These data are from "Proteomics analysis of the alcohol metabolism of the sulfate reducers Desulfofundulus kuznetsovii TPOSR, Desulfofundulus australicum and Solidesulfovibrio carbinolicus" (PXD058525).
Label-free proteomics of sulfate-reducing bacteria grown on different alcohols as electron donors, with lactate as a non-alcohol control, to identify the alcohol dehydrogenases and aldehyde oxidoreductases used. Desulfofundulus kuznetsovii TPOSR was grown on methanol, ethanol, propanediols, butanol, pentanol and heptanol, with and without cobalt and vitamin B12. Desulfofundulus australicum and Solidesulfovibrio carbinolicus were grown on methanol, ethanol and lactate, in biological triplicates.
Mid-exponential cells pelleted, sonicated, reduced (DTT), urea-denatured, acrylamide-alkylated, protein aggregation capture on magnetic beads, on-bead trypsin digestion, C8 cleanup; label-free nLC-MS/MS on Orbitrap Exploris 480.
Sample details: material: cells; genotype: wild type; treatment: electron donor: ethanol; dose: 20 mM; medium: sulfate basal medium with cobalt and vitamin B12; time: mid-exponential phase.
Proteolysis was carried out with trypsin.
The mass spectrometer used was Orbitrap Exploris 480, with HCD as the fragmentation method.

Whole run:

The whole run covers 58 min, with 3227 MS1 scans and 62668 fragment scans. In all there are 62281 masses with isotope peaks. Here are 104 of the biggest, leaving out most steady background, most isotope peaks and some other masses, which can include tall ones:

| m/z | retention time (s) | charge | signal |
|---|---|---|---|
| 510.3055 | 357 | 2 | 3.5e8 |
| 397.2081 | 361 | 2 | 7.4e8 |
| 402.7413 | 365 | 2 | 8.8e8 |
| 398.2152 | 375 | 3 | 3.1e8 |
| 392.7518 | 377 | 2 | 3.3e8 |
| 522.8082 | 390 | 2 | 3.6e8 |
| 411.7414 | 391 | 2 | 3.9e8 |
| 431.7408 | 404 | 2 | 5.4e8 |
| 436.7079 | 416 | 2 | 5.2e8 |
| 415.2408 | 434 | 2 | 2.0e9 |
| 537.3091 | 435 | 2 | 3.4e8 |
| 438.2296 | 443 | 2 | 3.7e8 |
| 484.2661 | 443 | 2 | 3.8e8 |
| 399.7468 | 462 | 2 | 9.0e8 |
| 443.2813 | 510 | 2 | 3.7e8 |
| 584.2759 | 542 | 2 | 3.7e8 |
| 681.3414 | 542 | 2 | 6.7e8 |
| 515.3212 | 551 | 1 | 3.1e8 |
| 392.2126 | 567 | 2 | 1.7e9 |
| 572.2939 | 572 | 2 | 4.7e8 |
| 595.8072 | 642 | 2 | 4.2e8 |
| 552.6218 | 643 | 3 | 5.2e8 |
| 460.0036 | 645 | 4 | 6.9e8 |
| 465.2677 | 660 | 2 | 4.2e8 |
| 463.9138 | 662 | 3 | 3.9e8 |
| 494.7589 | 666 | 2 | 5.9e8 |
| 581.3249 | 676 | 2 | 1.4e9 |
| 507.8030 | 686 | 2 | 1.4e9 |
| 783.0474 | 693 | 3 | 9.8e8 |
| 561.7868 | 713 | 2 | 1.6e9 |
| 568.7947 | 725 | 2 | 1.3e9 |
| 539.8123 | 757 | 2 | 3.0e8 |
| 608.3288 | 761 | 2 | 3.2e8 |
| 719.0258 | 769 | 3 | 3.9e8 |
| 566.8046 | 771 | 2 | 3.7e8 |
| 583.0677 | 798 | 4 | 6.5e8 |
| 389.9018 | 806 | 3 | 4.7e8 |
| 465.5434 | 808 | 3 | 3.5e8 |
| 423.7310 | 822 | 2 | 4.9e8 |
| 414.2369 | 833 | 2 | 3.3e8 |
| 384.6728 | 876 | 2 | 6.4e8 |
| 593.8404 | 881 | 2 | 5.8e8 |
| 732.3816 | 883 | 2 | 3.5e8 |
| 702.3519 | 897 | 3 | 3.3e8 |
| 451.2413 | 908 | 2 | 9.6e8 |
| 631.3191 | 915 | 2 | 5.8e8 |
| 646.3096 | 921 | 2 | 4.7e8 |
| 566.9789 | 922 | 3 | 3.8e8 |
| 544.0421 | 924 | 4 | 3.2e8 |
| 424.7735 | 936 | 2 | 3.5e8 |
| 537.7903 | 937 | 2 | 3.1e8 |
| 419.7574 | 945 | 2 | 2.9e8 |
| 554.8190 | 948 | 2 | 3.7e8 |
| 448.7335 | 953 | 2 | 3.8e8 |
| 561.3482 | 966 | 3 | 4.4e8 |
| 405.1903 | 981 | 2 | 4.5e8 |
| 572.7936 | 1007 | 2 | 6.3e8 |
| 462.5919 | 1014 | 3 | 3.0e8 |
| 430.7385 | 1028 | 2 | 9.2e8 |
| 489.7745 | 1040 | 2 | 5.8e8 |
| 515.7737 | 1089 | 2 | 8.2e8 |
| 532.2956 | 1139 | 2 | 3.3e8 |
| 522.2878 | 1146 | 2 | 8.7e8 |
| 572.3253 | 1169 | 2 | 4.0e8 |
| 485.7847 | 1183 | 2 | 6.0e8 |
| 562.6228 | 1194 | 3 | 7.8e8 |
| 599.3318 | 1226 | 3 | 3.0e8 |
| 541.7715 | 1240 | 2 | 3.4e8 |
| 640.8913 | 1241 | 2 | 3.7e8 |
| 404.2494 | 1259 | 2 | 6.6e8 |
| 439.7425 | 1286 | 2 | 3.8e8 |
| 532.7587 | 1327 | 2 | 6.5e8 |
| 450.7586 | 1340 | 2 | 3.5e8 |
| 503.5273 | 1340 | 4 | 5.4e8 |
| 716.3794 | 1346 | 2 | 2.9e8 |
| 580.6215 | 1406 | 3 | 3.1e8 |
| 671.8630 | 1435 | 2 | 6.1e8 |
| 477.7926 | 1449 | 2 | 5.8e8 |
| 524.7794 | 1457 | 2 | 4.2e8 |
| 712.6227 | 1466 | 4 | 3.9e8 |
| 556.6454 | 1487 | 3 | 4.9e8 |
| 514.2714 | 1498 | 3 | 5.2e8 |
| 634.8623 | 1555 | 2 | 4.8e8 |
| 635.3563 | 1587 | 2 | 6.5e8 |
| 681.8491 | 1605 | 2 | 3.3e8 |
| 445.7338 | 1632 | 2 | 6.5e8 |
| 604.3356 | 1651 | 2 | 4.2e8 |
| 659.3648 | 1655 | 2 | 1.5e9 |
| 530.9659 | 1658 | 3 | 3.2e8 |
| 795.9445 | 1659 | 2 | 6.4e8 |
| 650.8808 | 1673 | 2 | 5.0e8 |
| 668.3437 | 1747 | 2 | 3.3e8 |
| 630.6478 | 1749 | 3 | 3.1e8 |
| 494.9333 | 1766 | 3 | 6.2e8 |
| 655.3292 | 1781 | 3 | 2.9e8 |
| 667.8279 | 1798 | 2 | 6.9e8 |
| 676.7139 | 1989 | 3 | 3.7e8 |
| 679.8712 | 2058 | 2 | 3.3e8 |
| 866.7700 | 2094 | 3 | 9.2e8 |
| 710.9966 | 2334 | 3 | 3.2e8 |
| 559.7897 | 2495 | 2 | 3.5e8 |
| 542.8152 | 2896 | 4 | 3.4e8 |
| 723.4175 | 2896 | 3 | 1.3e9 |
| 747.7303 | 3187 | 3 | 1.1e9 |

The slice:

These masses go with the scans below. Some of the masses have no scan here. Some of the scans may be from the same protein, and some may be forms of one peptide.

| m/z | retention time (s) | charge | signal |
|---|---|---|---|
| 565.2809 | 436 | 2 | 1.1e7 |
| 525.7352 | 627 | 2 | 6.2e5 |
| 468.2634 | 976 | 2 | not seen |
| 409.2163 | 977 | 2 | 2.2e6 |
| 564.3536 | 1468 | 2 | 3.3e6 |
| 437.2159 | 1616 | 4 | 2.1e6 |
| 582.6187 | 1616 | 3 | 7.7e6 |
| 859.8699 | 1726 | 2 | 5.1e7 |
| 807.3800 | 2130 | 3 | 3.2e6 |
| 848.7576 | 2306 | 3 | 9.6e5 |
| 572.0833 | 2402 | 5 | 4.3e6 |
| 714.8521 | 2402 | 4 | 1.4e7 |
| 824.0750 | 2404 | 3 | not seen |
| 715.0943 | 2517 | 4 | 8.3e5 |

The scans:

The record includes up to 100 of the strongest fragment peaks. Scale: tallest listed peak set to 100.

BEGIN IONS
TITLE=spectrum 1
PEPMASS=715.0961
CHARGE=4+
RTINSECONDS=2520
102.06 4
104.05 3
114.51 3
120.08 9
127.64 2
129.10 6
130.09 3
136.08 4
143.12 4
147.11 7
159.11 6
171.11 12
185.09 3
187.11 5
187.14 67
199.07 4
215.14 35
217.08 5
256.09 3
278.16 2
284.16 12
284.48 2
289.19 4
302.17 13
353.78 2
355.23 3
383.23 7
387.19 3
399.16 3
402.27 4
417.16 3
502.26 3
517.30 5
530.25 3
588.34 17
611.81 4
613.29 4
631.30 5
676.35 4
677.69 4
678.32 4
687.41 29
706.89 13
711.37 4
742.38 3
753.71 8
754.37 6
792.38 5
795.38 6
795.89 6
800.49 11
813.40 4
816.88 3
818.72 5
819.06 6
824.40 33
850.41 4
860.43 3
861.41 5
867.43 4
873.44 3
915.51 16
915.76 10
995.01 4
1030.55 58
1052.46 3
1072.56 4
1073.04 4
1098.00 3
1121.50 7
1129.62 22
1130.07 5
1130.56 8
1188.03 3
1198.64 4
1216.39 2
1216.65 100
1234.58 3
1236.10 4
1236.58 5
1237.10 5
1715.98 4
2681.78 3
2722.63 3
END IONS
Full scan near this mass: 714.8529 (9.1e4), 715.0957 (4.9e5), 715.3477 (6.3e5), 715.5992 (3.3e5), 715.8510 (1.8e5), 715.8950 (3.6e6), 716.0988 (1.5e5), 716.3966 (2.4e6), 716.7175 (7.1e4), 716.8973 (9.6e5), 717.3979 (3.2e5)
Marked peaks:
147.11,y1 +K
278.16,y2 +M
1121.50,y9
1234.58,y10 +L
816.88,y13++ +FNH
873.44,y14++ +L
1130.07,y19++
753.71,y19+++
1236.10,y21++ +PD
824.40,y21+++
171.11,b2 +IG
387.19,b4 +SE
129.10,y1-H2O
130.09,y1-NH3
678.32,b13-NH3++
860.43,b16-NH3++
143.12,a2
102.06,immonium E
104.05,immonium M
120.08,immonium F
136.08,immonium Y
Proposed peptide: IGSEPDN[Deamidated]GVNKLFNHLAHEVDEYMK
Confidence: 65%
Runners-up: IGSEPDNGVN[Deamidated]KLFNHLAHEVDEYMK (prob. 25%)
Positional isomers that this scan does not fully resolve.
Protein: Uncharacterized protein (C3Y92_08715, A0A4V0YQS3, Solidesulfovibrio carbinolicus)

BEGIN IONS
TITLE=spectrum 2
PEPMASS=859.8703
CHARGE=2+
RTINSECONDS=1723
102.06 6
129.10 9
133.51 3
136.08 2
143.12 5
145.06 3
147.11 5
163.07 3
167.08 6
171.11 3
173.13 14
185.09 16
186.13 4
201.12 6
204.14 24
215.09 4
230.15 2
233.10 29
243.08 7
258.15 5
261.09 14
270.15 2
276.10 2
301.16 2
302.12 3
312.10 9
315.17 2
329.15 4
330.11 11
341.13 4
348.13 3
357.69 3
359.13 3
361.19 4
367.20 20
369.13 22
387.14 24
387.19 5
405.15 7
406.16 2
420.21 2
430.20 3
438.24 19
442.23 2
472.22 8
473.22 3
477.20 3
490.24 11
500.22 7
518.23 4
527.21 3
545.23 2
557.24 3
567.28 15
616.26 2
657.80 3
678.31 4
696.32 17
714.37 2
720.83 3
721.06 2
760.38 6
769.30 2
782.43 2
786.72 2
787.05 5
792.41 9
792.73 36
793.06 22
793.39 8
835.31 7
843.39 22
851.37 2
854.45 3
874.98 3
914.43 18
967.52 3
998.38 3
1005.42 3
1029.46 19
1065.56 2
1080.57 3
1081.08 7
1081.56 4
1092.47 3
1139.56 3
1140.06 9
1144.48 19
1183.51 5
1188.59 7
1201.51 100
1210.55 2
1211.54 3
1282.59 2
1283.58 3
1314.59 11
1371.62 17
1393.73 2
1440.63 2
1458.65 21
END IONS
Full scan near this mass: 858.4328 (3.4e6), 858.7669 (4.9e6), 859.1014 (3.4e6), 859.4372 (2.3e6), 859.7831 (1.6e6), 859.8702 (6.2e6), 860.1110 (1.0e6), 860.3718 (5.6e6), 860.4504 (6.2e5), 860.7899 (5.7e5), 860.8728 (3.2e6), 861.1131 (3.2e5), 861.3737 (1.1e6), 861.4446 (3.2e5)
Marked peaks:
147.11,y1 +K
204.14,y2 +G
367.20,y3 +Y
438.24,y4 +A
567.28,y5 +E
696.32,y6 +E
843.39,y7 +F
914.43,y8 +A
1029.46,y9 +D
1144.48,y10 +D
1201.51,y11 +G
1314.59,y12 +L
657.80,y12++
1371.62,y13 +G
1458.65,y14 +S
261.09,b2 +EM
348.13,b3 +S
405.15,b4 +G
518.23,b5 +L
129.10,y1-H2O
186.13,y2-H2O
678.31,y6-H2O
1440.63,y14-H2O
720.83,y14-H2O++
243.08,b2-H2O
330.11,b3-H2O
387.14,b4-H2O
500.22,b5-H2O
557.24,b6-H2O
102.06,a1
233.10,a2
490.24,a5
143.12,GL-CO internal
145.06,SG internal
171.11,GL internal
258.15,SGL internal
276.10,MSG internal
315.17,SGLG internal
406.16,FEE internal
477.20,AFEE internal
136.08,immonium Y
Proposed peptide: EMSGLGDDAFEEAYGK
Confidence: 99%
Protein: Uncharacterized protein (C3Y92_08715, A0A4V0YQS3, Solidesulfovibrio carbinolicus)

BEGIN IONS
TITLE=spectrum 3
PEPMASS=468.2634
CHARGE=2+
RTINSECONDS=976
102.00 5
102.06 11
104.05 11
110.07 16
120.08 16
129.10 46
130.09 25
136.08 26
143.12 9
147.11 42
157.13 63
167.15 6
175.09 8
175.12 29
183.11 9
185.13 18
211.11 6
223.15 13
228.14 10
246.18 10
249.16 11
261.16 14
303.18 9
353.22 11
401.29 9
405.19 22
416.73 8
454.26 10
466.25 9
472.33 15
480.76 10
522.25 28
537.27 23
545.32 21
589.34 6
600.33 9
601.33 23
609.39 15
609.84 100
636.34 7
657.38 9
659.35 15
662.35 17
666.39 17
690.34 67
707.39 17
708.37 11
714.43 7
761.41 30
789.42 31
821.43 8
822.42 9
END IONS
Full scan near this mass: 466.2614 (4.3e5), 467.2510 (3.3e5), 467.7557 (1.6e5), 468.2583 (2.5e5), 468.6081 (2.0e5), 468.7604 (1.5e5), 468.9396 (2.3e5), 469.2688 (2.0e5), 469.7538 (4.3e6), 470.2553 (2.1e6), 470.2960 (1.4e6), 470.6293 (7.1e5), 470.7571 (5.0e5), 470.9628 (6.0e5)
Marked peaks: none
Proposed peptide: no reliable match

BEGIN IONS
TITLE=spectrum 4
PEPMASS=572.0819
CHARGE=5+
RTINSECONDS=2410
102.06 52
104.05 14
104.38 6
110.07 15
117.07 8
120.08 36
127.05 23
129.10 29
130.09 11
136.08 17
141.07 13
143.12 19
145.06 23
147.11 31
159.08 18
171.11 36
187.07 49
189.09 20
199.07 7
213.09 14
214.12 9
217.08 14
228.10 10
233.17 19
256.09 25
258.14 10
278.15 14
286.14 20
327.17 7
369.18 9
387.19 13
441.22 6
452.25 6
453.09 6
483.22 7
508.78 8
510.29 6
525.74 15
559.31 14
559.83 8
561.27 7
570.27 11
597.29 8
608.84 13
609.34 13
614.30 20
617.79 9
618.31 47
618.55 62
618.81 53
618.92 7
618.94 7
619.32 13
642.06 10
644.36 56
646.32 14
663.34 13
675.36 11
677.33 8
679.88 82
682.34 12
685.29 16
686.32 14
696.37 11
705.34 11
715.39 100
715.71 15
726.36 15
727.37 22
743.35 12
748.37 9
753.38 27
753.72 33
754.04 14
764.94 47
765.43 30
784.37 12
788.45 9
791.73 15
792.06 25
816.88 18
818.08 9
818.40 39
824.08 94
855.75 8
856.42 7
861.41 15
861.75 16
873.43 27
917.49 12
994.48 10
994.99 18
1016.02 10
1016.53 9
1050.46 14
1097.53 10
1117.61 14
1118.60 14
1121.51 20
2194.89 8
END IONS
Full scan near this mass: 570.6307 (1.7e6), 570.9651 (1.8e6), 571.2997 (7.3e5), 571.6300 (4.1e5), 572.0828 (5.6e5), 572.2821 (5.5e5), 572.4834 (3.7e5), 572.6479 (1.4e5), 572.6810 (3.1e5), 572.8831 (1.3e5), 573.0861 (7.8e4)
Marked peaks:
147.11,y1 +K
278.15,y2 +M
441.22,y3 +Y
570.27,y4 +E
685.29,y5 +D
784.37,y6 +V
1050.46,y8 +HE
525.74,y8++
1121.51,y9 +A
617.79,y10++ +L
686.32,y11++ +H
743.35,y12++ +N
816.88,y13++ +F
873.43,y14++ +L
994.48,y16++ +NK
663.34,y16+++
753.38,y19+++ +NGV
791.73,y20+++ +D
824.08,y21+++ +P
171.11,b2 +IG
258.14,b3 +S
387.19,b4 +E
129.10,y1-H2O
130.09,y1-NH3
369.18,b4-H2O
677.33,b13-H2O++
143.12,a2
102.06,immonium E
104.05,immonium M
110.07,immonium H
120.08,immonium F
136.08,immonium Y
792.06,y20+++ 13C
994.99,y16++ 13C
Proposed peptide: IGSEPDNGVNKLFNHLAHEVDEYMK
Confidence: 99%
Protein: Uncharacterized protein (C3Y92_08715, A0A4V0YQS3, Solidesulfovibrio carbinolicus)

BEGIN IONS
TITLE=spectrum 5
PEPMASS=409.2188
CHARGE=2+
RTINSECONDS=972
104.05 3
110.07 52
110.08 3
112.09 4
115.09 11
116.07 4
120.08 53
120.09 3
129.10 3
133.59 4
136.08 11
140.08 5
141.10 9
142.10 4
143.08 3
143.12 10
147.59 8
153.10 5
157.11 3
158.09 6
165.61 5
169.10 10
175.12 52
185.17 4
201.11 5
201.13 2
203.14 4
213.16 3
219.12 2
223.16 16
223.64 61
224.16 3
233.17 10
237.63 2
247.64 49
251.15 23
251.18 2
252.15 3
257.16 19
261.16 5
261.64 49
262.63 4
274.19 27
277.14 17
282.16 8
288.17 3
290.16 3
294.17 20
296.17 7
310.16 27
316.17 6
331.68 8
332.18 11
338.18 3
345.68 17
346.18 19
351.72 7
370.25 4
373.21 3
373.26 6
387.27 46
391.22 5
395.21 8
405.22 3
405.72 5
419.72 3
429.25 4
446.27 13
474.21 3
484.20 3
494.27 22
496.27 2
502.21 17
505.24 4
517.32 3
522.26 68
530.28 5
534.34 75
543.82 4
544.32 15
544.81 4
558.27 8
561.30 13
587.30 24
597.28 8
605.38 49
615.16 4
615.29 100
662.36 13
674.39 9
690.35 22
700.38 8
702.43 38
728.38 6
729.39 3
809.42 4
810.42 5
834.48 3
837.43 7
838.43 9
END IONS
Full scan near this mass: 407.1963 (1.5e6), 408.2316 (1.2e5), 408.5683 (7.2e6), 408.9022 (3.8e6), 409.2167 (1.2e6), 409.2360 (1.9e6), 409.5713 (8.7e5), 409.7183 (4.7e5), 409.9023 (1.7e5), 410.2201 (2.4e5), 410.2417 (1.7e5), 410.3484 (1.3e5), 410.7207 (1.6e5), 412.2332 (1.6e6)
Marked peaks:
203.14,y2 +IA
251.15,b2 +HI
338.18,b3 +S
395.21,b4 +G
558.27,b5 +Y
615.29,b6 +G
728.38,b7 +I
662.36,y7-H2O
597.28,b6-H2O
223.16,a2
530.28,a5
587.30,a6
700.38,a7
110.07,immonium H
136.08,immonium Y
Proposed peptide: HISGYGIA
Confidence: 90%
Protein: Uncharacterized protein (C3Y92_08715, A0A4V0YQS3, Solidesulfovibrio carbinolicus)
Likely co-fragmented peptide: HRPMPAFIVR (3+), giving y1 175.12, y2 274.19, b2 294.17, y3 387.27, b4 522.26, y4 534.34, y5 605.38, b6 690.35, y6 702.43, b7 837.43

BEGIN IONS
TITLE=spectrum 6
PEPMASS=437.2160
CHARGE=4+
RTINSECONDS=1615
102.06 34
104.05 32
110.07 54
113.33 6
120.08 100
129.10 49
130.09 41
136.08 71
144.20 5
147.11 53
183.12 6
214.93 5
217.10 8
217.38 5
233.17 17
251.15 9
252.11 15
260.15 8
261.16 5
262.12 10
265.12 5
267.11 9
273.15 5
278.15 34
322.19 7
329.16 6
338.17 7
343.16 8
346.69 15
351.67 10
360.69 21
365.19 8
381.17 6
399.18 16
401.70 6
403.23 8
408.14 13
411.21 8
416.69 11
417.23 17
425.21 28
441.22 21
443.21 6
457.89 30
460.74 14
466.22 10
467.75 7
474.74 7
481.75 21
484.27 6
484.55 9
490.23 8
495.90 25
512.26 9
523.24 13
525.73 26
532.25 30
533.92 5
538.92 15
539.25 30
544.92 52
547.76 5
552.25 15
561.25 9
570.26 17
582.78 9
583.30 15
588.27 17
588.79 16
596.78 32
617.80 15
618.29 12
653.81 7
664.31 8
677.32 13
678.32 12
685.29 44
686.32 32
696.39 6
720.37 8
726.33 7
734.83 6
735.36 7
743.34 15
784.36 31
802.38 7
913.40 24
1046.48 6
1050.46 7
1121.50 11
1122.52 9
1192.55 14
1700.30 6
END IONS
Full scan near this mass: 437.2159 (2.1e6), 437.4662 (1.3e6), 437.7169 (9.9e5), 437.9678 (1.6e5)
Relative to scan 4, the neutral mass is about 1110.54 Da lighter. Recurring here: that scan's y5, y6, y8, y8++, y9, y10++, y11++ and y12++.
Marked peaks:
147.11,y1 +K
278.15,y2 +M
441.22,y3 +Y
570.26,y4 +E
685.29,y5 +D
784.36,y6 +V
913.40,y7 +E
1050.46,y8 +H
525.73,y8++
1121.50,y9 +A
561.25,y9++
617.80,y10++ +L
686.32,y11++ +H
457.89,y11+++
743.34,y12++ +N
495.90,y12+++
544.92,y13+++ +F
261.16,b2 +LF
512.26,b4 +NH
696.39,b6 +LA
417.23,b7++ +H
481.75,b8++ +E
588.79,b10++ +VD
490.23,b12+++ +EY
533.92,b13+++ +M
129.10,y1-H2O
130.09,y1-NH3
260.15,y2-H2O
552.25,y4-H2O
677.32,y11-H2O++
734.83,y12-NH3++
726.33,b12-NH3++
233.17,a2
484.27,a4
251.15,HL internal
252.11,NH internal
262.12,FN internal
322.19,HLA internal
365.19,NHL internal
399.18,FNH internal
408.14,DEY internal
102.06,immonium E
104.05,immonium M
110.07,immonium H
120.08,immonium F
136.08,immonium Y
Proposed peptide: LFNHLAHEVDEYMK
Confidence: 99%
Protein: Uncharacterized protein (C3Y92_08715, A0A4V0YQS3, Solidesulfovibrio carbinolicus)

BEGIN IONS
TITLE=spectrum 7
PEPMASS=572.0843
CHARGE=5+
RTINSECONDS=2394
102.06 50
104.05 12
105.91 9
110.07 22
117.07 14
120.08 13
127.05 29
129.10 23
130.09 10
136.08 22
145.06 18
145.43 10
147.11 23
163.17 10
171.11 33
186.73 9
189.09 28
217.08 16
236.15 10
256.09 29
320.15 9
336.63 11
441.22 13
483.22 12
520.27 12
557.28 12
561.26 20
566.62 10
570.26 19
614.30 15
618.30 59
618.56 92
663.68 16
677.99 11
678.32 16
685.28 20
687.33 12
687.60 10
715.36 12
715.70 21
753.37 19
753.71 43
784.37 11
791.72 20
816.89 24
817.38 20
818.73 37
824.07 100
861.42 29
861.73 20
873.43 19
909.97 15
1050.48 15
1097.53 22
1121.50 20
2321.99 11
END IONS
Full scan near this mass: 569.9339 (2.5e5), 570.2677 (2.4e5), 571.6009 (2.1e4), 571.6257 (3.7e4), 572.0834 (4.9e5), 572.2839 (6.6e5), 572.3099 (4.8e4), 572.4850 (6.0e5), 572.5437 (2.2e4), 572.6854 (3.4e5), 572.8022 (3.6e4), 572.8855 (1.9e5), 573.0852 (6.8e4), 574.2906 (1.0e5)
Same precursor as scan 4 and at about the same time. The peaks in common include that scan's y5, y6, y9, y13++, y14++, y19+++, y20+++ and y21+++.
Marked peaks:
147.11,y1 +K
441.22,y3 +YM
570.26,y4 +E
685.28,y5 +D
784.37,y6 +V
1121.50,y9 +AHE
561.26,y9++
816.89,y13++
873.43,y14++ +L
715.36,y18+++
753.37,y19+++ +N
791.72,y20+++ +D
824.07,y21+++ +P
171.11,b2 +IG
129.10,y1-H2O
130.09,y1-NH3
102.06,immonium E
104.05,immonium M
110.07,immonium H
120.08,immonium F
136.08,immonium Y
753.71,y19+++ 13C
Proposed peptide: IGSEPDNGVNKLFNHLAHEVDEYMK
Confidence: 99%
Protein: Uncharacterized protein (C3Y92_08715, A0A4V0YQS3, Solidesulfovibrio carbinolicus)

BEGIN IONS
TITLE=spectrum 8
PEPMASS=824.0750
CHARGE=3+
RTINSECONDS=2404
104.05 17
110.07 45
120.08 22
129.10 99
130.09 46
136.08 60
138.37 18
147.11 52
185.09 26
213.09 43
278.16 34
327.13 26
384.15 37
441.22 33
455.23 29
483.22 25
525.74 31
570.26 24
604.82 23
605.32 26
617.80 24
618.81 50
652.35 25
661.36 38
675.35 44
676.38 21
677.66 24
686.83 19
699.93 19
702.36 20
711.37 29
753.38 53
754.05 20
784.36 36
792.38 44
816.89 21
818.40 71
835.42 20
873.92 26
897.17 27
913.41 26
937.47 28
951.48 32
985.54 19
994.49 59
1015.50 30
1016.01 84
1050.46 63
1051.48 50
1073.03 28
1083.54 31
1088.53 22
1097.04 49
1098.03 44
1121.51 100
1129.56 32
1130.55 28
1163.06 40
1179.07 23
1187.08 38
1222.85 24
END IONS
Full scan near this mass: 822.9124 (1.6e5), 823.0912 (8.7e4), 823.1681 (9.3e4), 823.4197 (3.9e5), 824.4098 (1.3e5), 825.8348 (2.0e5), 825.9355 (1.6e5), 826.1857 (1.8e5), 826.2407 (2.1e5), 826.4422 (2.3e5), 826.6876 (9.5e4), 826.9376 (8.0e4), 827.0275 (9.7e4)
Relative to scan 4, this peptide measures about 386.17 Da lighter. The peaks in common include that scan's y6, y8, y8++, y9, y10++, y13++, y16++ and y19+++.
Marked peaks:
147.11,y1 +K
278.16,y2 +M
441.22,y3 +Y
570.26,y4 +E
784.36,y6 +VD
913.41,y7 +E
1050.46,y8 +H
525.74,y8++
1121.51,y9 +A
617.80,y10++ +L
816.89,y13++ +FNH
937.47,y15++ +KL
994.49,y16++ +N
1129.56,y19++ +NGV
753.38,y19+++
1187.08,y20++ +D
213.09,b2 +PD
327.13,b3 +N
384.15,b4 +G
483.22,b5 +V
618.81,b11++
675.35,b12++ +L
1015.50,b18++
1097.04,b19++ +Y
129.10,y1-H2O
130.09,y1-NH3
702.36,b13-NH3++
835.42,b15-NH3++
1088.53,b19-NH3++
185.09,a2
455.23,a5
818.40,prec-NH3+++
104.05,immonium M
110.07,immonium H
120.08,immonium F
136.08,immonium Y
Proposed peptide: PDNGVNKLFNHLAHEVDEYMK
Confidence: 99%
Protein: Uncharacterized protein (C3Y92_08715, A0A4V0YQS3, Solidesulfovibrio carbinolicus)

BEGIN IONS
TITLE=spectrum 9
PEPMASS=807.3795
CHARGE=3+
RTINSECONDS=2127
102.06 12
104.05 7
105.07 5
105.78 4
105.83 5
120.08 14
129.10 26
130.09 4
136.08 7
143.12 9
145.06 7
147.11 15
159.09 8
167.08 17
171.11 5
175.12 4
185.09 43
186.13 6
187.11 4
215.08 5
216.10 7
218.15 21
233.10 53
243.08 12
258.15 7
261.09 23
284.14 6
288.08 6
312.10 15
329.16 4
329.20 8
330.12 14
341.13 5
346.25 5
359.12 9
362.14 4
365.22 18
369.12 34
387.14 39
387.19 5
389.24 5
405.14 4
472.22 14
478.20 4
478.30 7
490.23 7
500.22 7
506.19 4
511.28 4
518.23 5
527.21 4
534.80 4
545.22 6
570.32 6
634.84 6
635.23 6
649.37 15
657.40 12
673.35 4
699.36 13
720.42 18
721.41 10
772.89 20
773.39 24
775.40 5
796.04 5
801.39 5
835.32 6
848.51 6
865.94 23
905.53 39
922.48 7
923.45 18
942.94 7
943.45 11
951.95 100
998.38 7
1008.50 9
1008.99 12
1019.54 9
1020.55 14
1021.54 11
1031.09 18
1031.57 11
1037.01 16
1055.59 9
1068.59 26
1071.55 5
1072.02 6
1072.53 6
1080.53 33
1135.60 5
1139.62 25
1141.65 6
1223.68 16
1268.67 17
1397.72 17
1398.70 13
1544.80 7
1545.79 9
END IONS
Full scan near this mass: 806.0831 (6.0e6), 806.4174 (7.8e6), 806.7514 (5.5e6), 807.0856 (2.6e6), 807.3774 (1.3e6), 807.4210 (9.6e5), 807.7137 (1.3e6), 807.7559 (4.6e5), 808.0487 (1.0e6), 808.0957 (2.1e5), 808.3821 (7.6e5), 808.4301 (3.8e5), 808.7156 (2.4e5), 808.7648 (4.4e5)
Relative to scan 2, the neutral mass is about 701.39 Da heavier. Recurring here: that scan's b2, b4, b5 and y1. Moved by the same mass: that scan's y2 to 905.53 (y9 here), y3 to 1068.59 (y10 here), y4 to 1139.62 (y11 here), y5 to 1268.67 (y12 here), y6 to 1397.72 (y13 here).
Marked peaks:
147.11,y1 +K
218.15,y2 +A
365.22,y3 +F
478.30,y4 +I
649.37,y6 +GN
720.42,y7 +A
848.51,y8 +K
905.53,y9 +G
1068.59,y10 +Y
534.80,y10++
1139.62,y11 +A
570.32,y11++
1268.67,y12 +E
634.84,y12++
1397.72,y13 +E
699.36,y13++
1544.80,y14 +F
772.89,y14++
865.94,y16++ +DA
923.45,y17++ +D
951.95,y18++ +G
1008.50,y19++ +L
1037.01,y20++ +G
1080.53,y21++ +S
261.09,b2 +EM
405.14,b4 +SG
518.23,b5 +L
129.10,y1-H2O
130.09,y1-NH3
942.94,y18-H2O++
943.45,y18-NH3++
1072.02,y21-NH3++
243.08,b2-H2O
330.12,b3-H2O
387.14,b4-H2O
500.22,b5-H2O
102.06,a1
233.10,a2
490.23,a5
801.39,prec-H2O+++
143.12,GL-CO internal
145.06,SG internal
171.11,GL internal
186.13,GK internal
258.15,SGL internal
288.08,GDD internal
359.12,GDDA internal
104.05,immonium M
120.08,immonium F
136.08,immonium Y
773.39,y14++ 13C
1545.79,y14 13C
Proposed peptide: EMSGLGDDAFEEAYGKAGNIFAK
Confidence: 99%
Protein: Uncharacterized protein (C3Y92_08715, A0A4V0YQS3, Solidesulfovibrio carbinolicus)

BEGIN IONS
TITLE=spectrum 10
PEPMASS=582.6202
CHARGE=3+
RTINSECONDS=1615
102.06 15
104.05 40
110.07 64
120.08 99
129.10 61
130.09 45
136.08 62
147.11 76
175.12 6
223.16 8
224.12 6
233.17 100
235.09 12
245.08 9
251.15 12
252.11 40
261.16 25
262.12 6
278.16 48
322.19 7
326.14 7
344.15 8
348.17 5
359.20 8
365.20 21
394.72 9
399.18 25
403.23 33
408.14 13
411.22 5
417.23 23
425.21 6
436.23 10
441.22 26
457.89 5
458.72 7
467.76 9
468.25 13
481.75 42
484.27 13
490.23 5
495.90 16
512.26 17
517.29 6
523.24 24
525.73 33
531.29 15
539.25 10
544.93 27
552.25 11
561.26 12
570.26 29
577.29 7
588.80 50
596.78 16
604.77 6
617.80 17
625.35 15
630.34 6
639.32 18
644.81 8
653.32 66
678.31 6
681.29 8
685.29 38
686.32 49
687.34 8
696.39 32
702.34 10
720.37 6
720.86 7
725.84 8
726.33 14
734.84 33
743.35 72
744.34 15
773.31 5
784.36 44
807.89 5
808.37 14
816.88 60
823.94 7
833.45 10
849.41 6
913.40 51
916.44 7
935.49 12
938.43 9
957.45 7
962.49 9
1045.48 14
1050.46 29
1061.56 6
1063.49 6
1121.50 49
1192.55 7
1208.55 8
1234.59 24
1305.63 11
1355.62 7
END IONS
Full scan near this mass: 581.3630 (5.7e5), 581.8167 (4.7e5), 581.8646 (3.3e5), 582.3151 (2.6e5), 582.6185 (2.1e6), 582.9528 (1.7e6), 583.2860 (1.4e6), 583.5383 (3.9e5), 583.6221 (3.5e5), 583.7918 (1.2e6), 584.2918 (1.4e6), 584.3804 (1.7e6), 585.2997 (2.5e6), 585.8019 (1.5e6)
The same neutral mass as scan 6, at another charge and at about the same time. Shared peaks include that scan's y9, y9++, y10++, y11++, y11+++, y12++, y12+++ and y13+++.
Marked peaks:
147.11,y1 +K
278.16,y2 +M
441.22,y3 +Y
570.26,y4 +E
685.29,y5 +D
784.36,y6 +V
913.40,y7 +E
1050.46,y8 +H
525.73,y8++
1121.50,y9 +A
561.26,y9++
1234.59,y10 +L
617.80,y10++
686.32,y11++ +H
457.89,y11+++
743.35,y12++ +N
495.90,y12+++
816.88,y13++ +F
544.93,y13+++
261.16,b2 +LF
512.26,b4 +NH
625.35,b5 +L
696.39,b6 +A
833.45,b7 +H
417.23,b7++
962.49,b8 +E
481.75,b8++
1061.56,b9 +V
531.29,b9++
588.80,b10++ +D
1305.63,b11 +E
653.32,b11++
129.10,y1-H2O
130.09,y1-NH3
552.25,y4-H2O
808.37,y13-NH3++
725.84,b12-H2O++
233.17,a2
484.27,a4
223.16,HL-CO internal
224.12,NH-CO internal
245.08,DE internal
251.15,HL internal
252.11,NH internal
262.12,FN internal
322.19,HLA internal
326.14,EVD-H2O internal
344.15,EVD internal
365.20,NHL internal
399.18,FNH internal
408.14,DEY internal
436.23,NHLA internal
102.06,immonium E
104.05,immonium M
110.07,immonium H
120.08,immonium F
136.08,immonium Y
Proposed peptide: LFNHLAHEVDEYMK
Confidence: 99%
Protein: Uncharacterized protein (C3Y92_08715, A0A4V0YQS3, Solidesulfovibrio carbinolicus)

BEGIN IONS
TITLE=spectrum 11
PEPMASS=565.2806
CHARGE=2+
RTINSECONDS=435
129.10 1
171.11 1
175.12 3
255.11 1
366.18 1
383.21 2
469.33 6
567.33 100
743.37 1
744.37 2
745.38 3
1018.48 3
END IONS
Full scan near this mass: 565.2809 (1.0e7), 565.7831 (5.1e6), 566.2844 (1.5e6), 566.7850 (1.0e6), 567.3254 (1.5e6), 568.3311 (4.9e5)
Marked peaks:
743.37,y7
171.11,b2 +IG
129.10,y1-H2O
Proposed peptide: IGSEPDNGVNK
Confidence: 60%
Protein: Uncharacterized protein (C3Y92_08715, A0A4V0YQS3, Solidesulfovibrio carbinolicus), if the peptide is right

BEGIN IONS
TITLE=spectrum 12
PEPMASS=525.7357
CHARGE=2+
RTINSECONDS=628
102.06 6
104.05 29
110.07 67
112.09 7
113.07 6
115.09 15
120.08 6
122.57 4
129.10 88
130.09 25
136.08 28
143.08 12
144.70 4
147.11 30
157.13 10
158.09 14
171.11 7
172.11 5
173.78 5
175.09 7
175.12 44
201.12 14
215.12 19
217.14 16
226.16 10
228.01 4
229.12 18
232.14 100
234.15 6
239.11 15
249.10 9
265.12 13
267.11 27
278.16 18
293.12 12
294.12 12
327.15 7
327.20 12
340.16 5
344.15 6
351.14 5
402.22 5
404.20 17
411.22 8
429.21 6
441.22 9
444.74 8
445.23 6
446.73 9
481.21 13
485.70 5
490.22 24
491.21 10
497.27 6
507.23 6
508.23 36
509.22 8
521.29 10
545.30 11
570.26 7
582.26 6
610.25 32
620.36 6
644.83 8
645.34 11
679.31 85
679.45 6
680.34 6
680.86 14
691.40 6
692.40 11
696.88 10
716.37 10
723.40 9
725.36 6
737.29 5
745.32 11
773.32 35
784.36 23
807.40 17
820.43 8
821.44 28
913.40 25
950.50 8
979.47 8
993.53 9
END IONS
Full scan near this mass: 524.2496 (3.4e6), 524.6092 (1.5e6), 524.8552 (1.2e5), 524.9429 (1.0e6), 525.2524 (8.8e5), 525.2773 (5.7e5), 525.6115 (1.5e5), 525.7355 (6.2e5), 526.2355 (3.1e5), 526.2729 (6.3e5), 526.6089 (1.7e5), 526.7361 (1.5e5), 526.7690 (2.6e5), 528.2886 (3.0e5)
Against scan 6, the neutral mass is about 695.38 Da lighter. Shared peaks include that scan's y1, y2, y3, y4, y6 and y7.
Marked peaks:
147.11,y1 +K
278.16,y2 +M
441.22,y3 +Y
570.26,y4 +E
784.36,y6 +VD
913.40,y7 +E
267.11,b2 +HE
481.21,b4 +VD
610.25,b5 +E
773.32,b6 +Y
129.10,y1-H2O
130.09,y1-NH3
249.10,b2-H2O
239.11,a2
582.26,a5
745.32,a6
102.06,immonium E
104.05,immonium M
110.07,immonium H
136.08,immonium Y
Proposed peptide: HEVDEYMK
Confidence: 99%
Protein: Uncharacterized protein (C3Y92_08715, A0A4V0YQS3, Solidesulfovibrio carbinolicus)

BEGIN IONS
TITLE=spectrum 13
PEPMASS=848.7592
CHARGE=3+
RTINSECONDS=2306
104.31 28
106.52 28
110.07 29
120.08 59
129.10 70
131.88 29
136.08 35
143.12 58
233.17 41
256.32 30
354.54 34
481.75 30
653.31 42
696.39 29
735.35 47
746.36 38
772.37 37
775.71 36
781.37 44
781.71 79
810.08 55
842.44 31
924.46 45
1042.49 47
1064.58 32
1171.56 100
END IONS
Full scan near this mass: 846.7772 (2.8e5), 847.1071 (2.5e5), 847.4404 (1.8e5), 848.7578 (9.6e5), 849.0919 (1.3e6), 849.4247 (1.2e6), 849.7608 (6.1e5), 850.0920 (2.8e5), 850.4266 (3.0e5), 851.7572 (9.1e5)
Relative to scan 10, the neutral mass is about 798.42 Da heavier. Recurring here: scan 10's b6, b8++ and b11++.
Marked peaks:
696.39,b6
481.75,b8++ +HE
653.31,b11++ +VDE
1171.56,b20++
233.17,a2
110.07,immonium H
120.08,immonium F
136.08,immonium Y
Proposed peptide: LFNHLAHEVDEYMKHISGYGIA
Confidence: 50%
Protein: Uncharacterized protein (C3Y92_08715, A0A4V0YQS3, Solidesulfovibrio carbinolicus), if the peptide is right

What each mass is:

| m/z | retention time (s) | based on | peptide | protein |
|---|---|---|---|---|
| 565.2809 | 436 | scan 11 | IGSEPDNGVNK (uncertain) | Uncharacterized protein (A0A4V0YQS3), if the peptide is right |
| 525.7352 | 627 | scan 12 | HEVDEYMK | Uncharacterized protein (A0A4V0YQS3) |
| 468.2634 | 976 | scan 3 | not assigned | - |
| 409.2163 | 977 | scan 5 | HISGYGIA | Uncharacterized protein (A0A4V0YQS3) |
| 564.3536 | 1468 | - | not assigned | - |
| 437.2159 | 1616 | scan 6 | LFNHLAHEVDEYMK | Uncharacterized protein (A0A4V0YQS3) |
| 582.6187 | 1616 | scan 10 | LFNHLAHEVDEYMK | Uncharacterized protein (A0A4V0YQS3) |
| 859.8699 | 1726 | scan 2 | EMSGLGDDAFEEAYGK | Uncharacterized protein (A0A4V0YQS3) |
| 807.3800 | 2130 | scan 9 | EMSGLGDDAFEEAYGKAGNIFAK | Uncharacterized protein (A0A4V0YQS3) |
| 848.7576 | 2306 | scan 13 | LFNHLAHEVDEYMKHISGYGIA (uncertain) | Uncharacterized protein (A0A4V0YQS3), if the peptide is right |
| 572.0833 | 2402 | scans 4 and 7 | IGSEPDNGVNKLFNHLAHEVDEYMK | Uncharacterized protein (A0A4V0YQS3) |
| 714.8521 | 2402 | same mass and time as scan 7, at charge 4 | IGSEPDNGVNKLFNHLAHEVDEYMK | Uncharacterized protein (A0A4V0YQS3) |
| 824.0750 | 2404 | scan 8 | PDNGVNKLFNHLAHEVDEYMK | Uncharacterized protein (A0A4V0YQS3) |
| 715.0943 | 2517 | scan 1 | IGSEPDN[Deamidated]GVNKLFNHLAHEVDEYMK (site uncertain) | Uncharacterized protein (A0A4V0YQS3) |

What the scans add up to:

- Scans 1, 2, 4, 5, 6, 7, 8, 9, 10 and 12: 7 peptides of Uncharacterized protein (C3Y92_08715, A0A4V0YQS3, Solidesulfovibrio carbinolicus). These scans cover residues 31-86 of its 86 residues. Scans 11 and 13 may belong here too.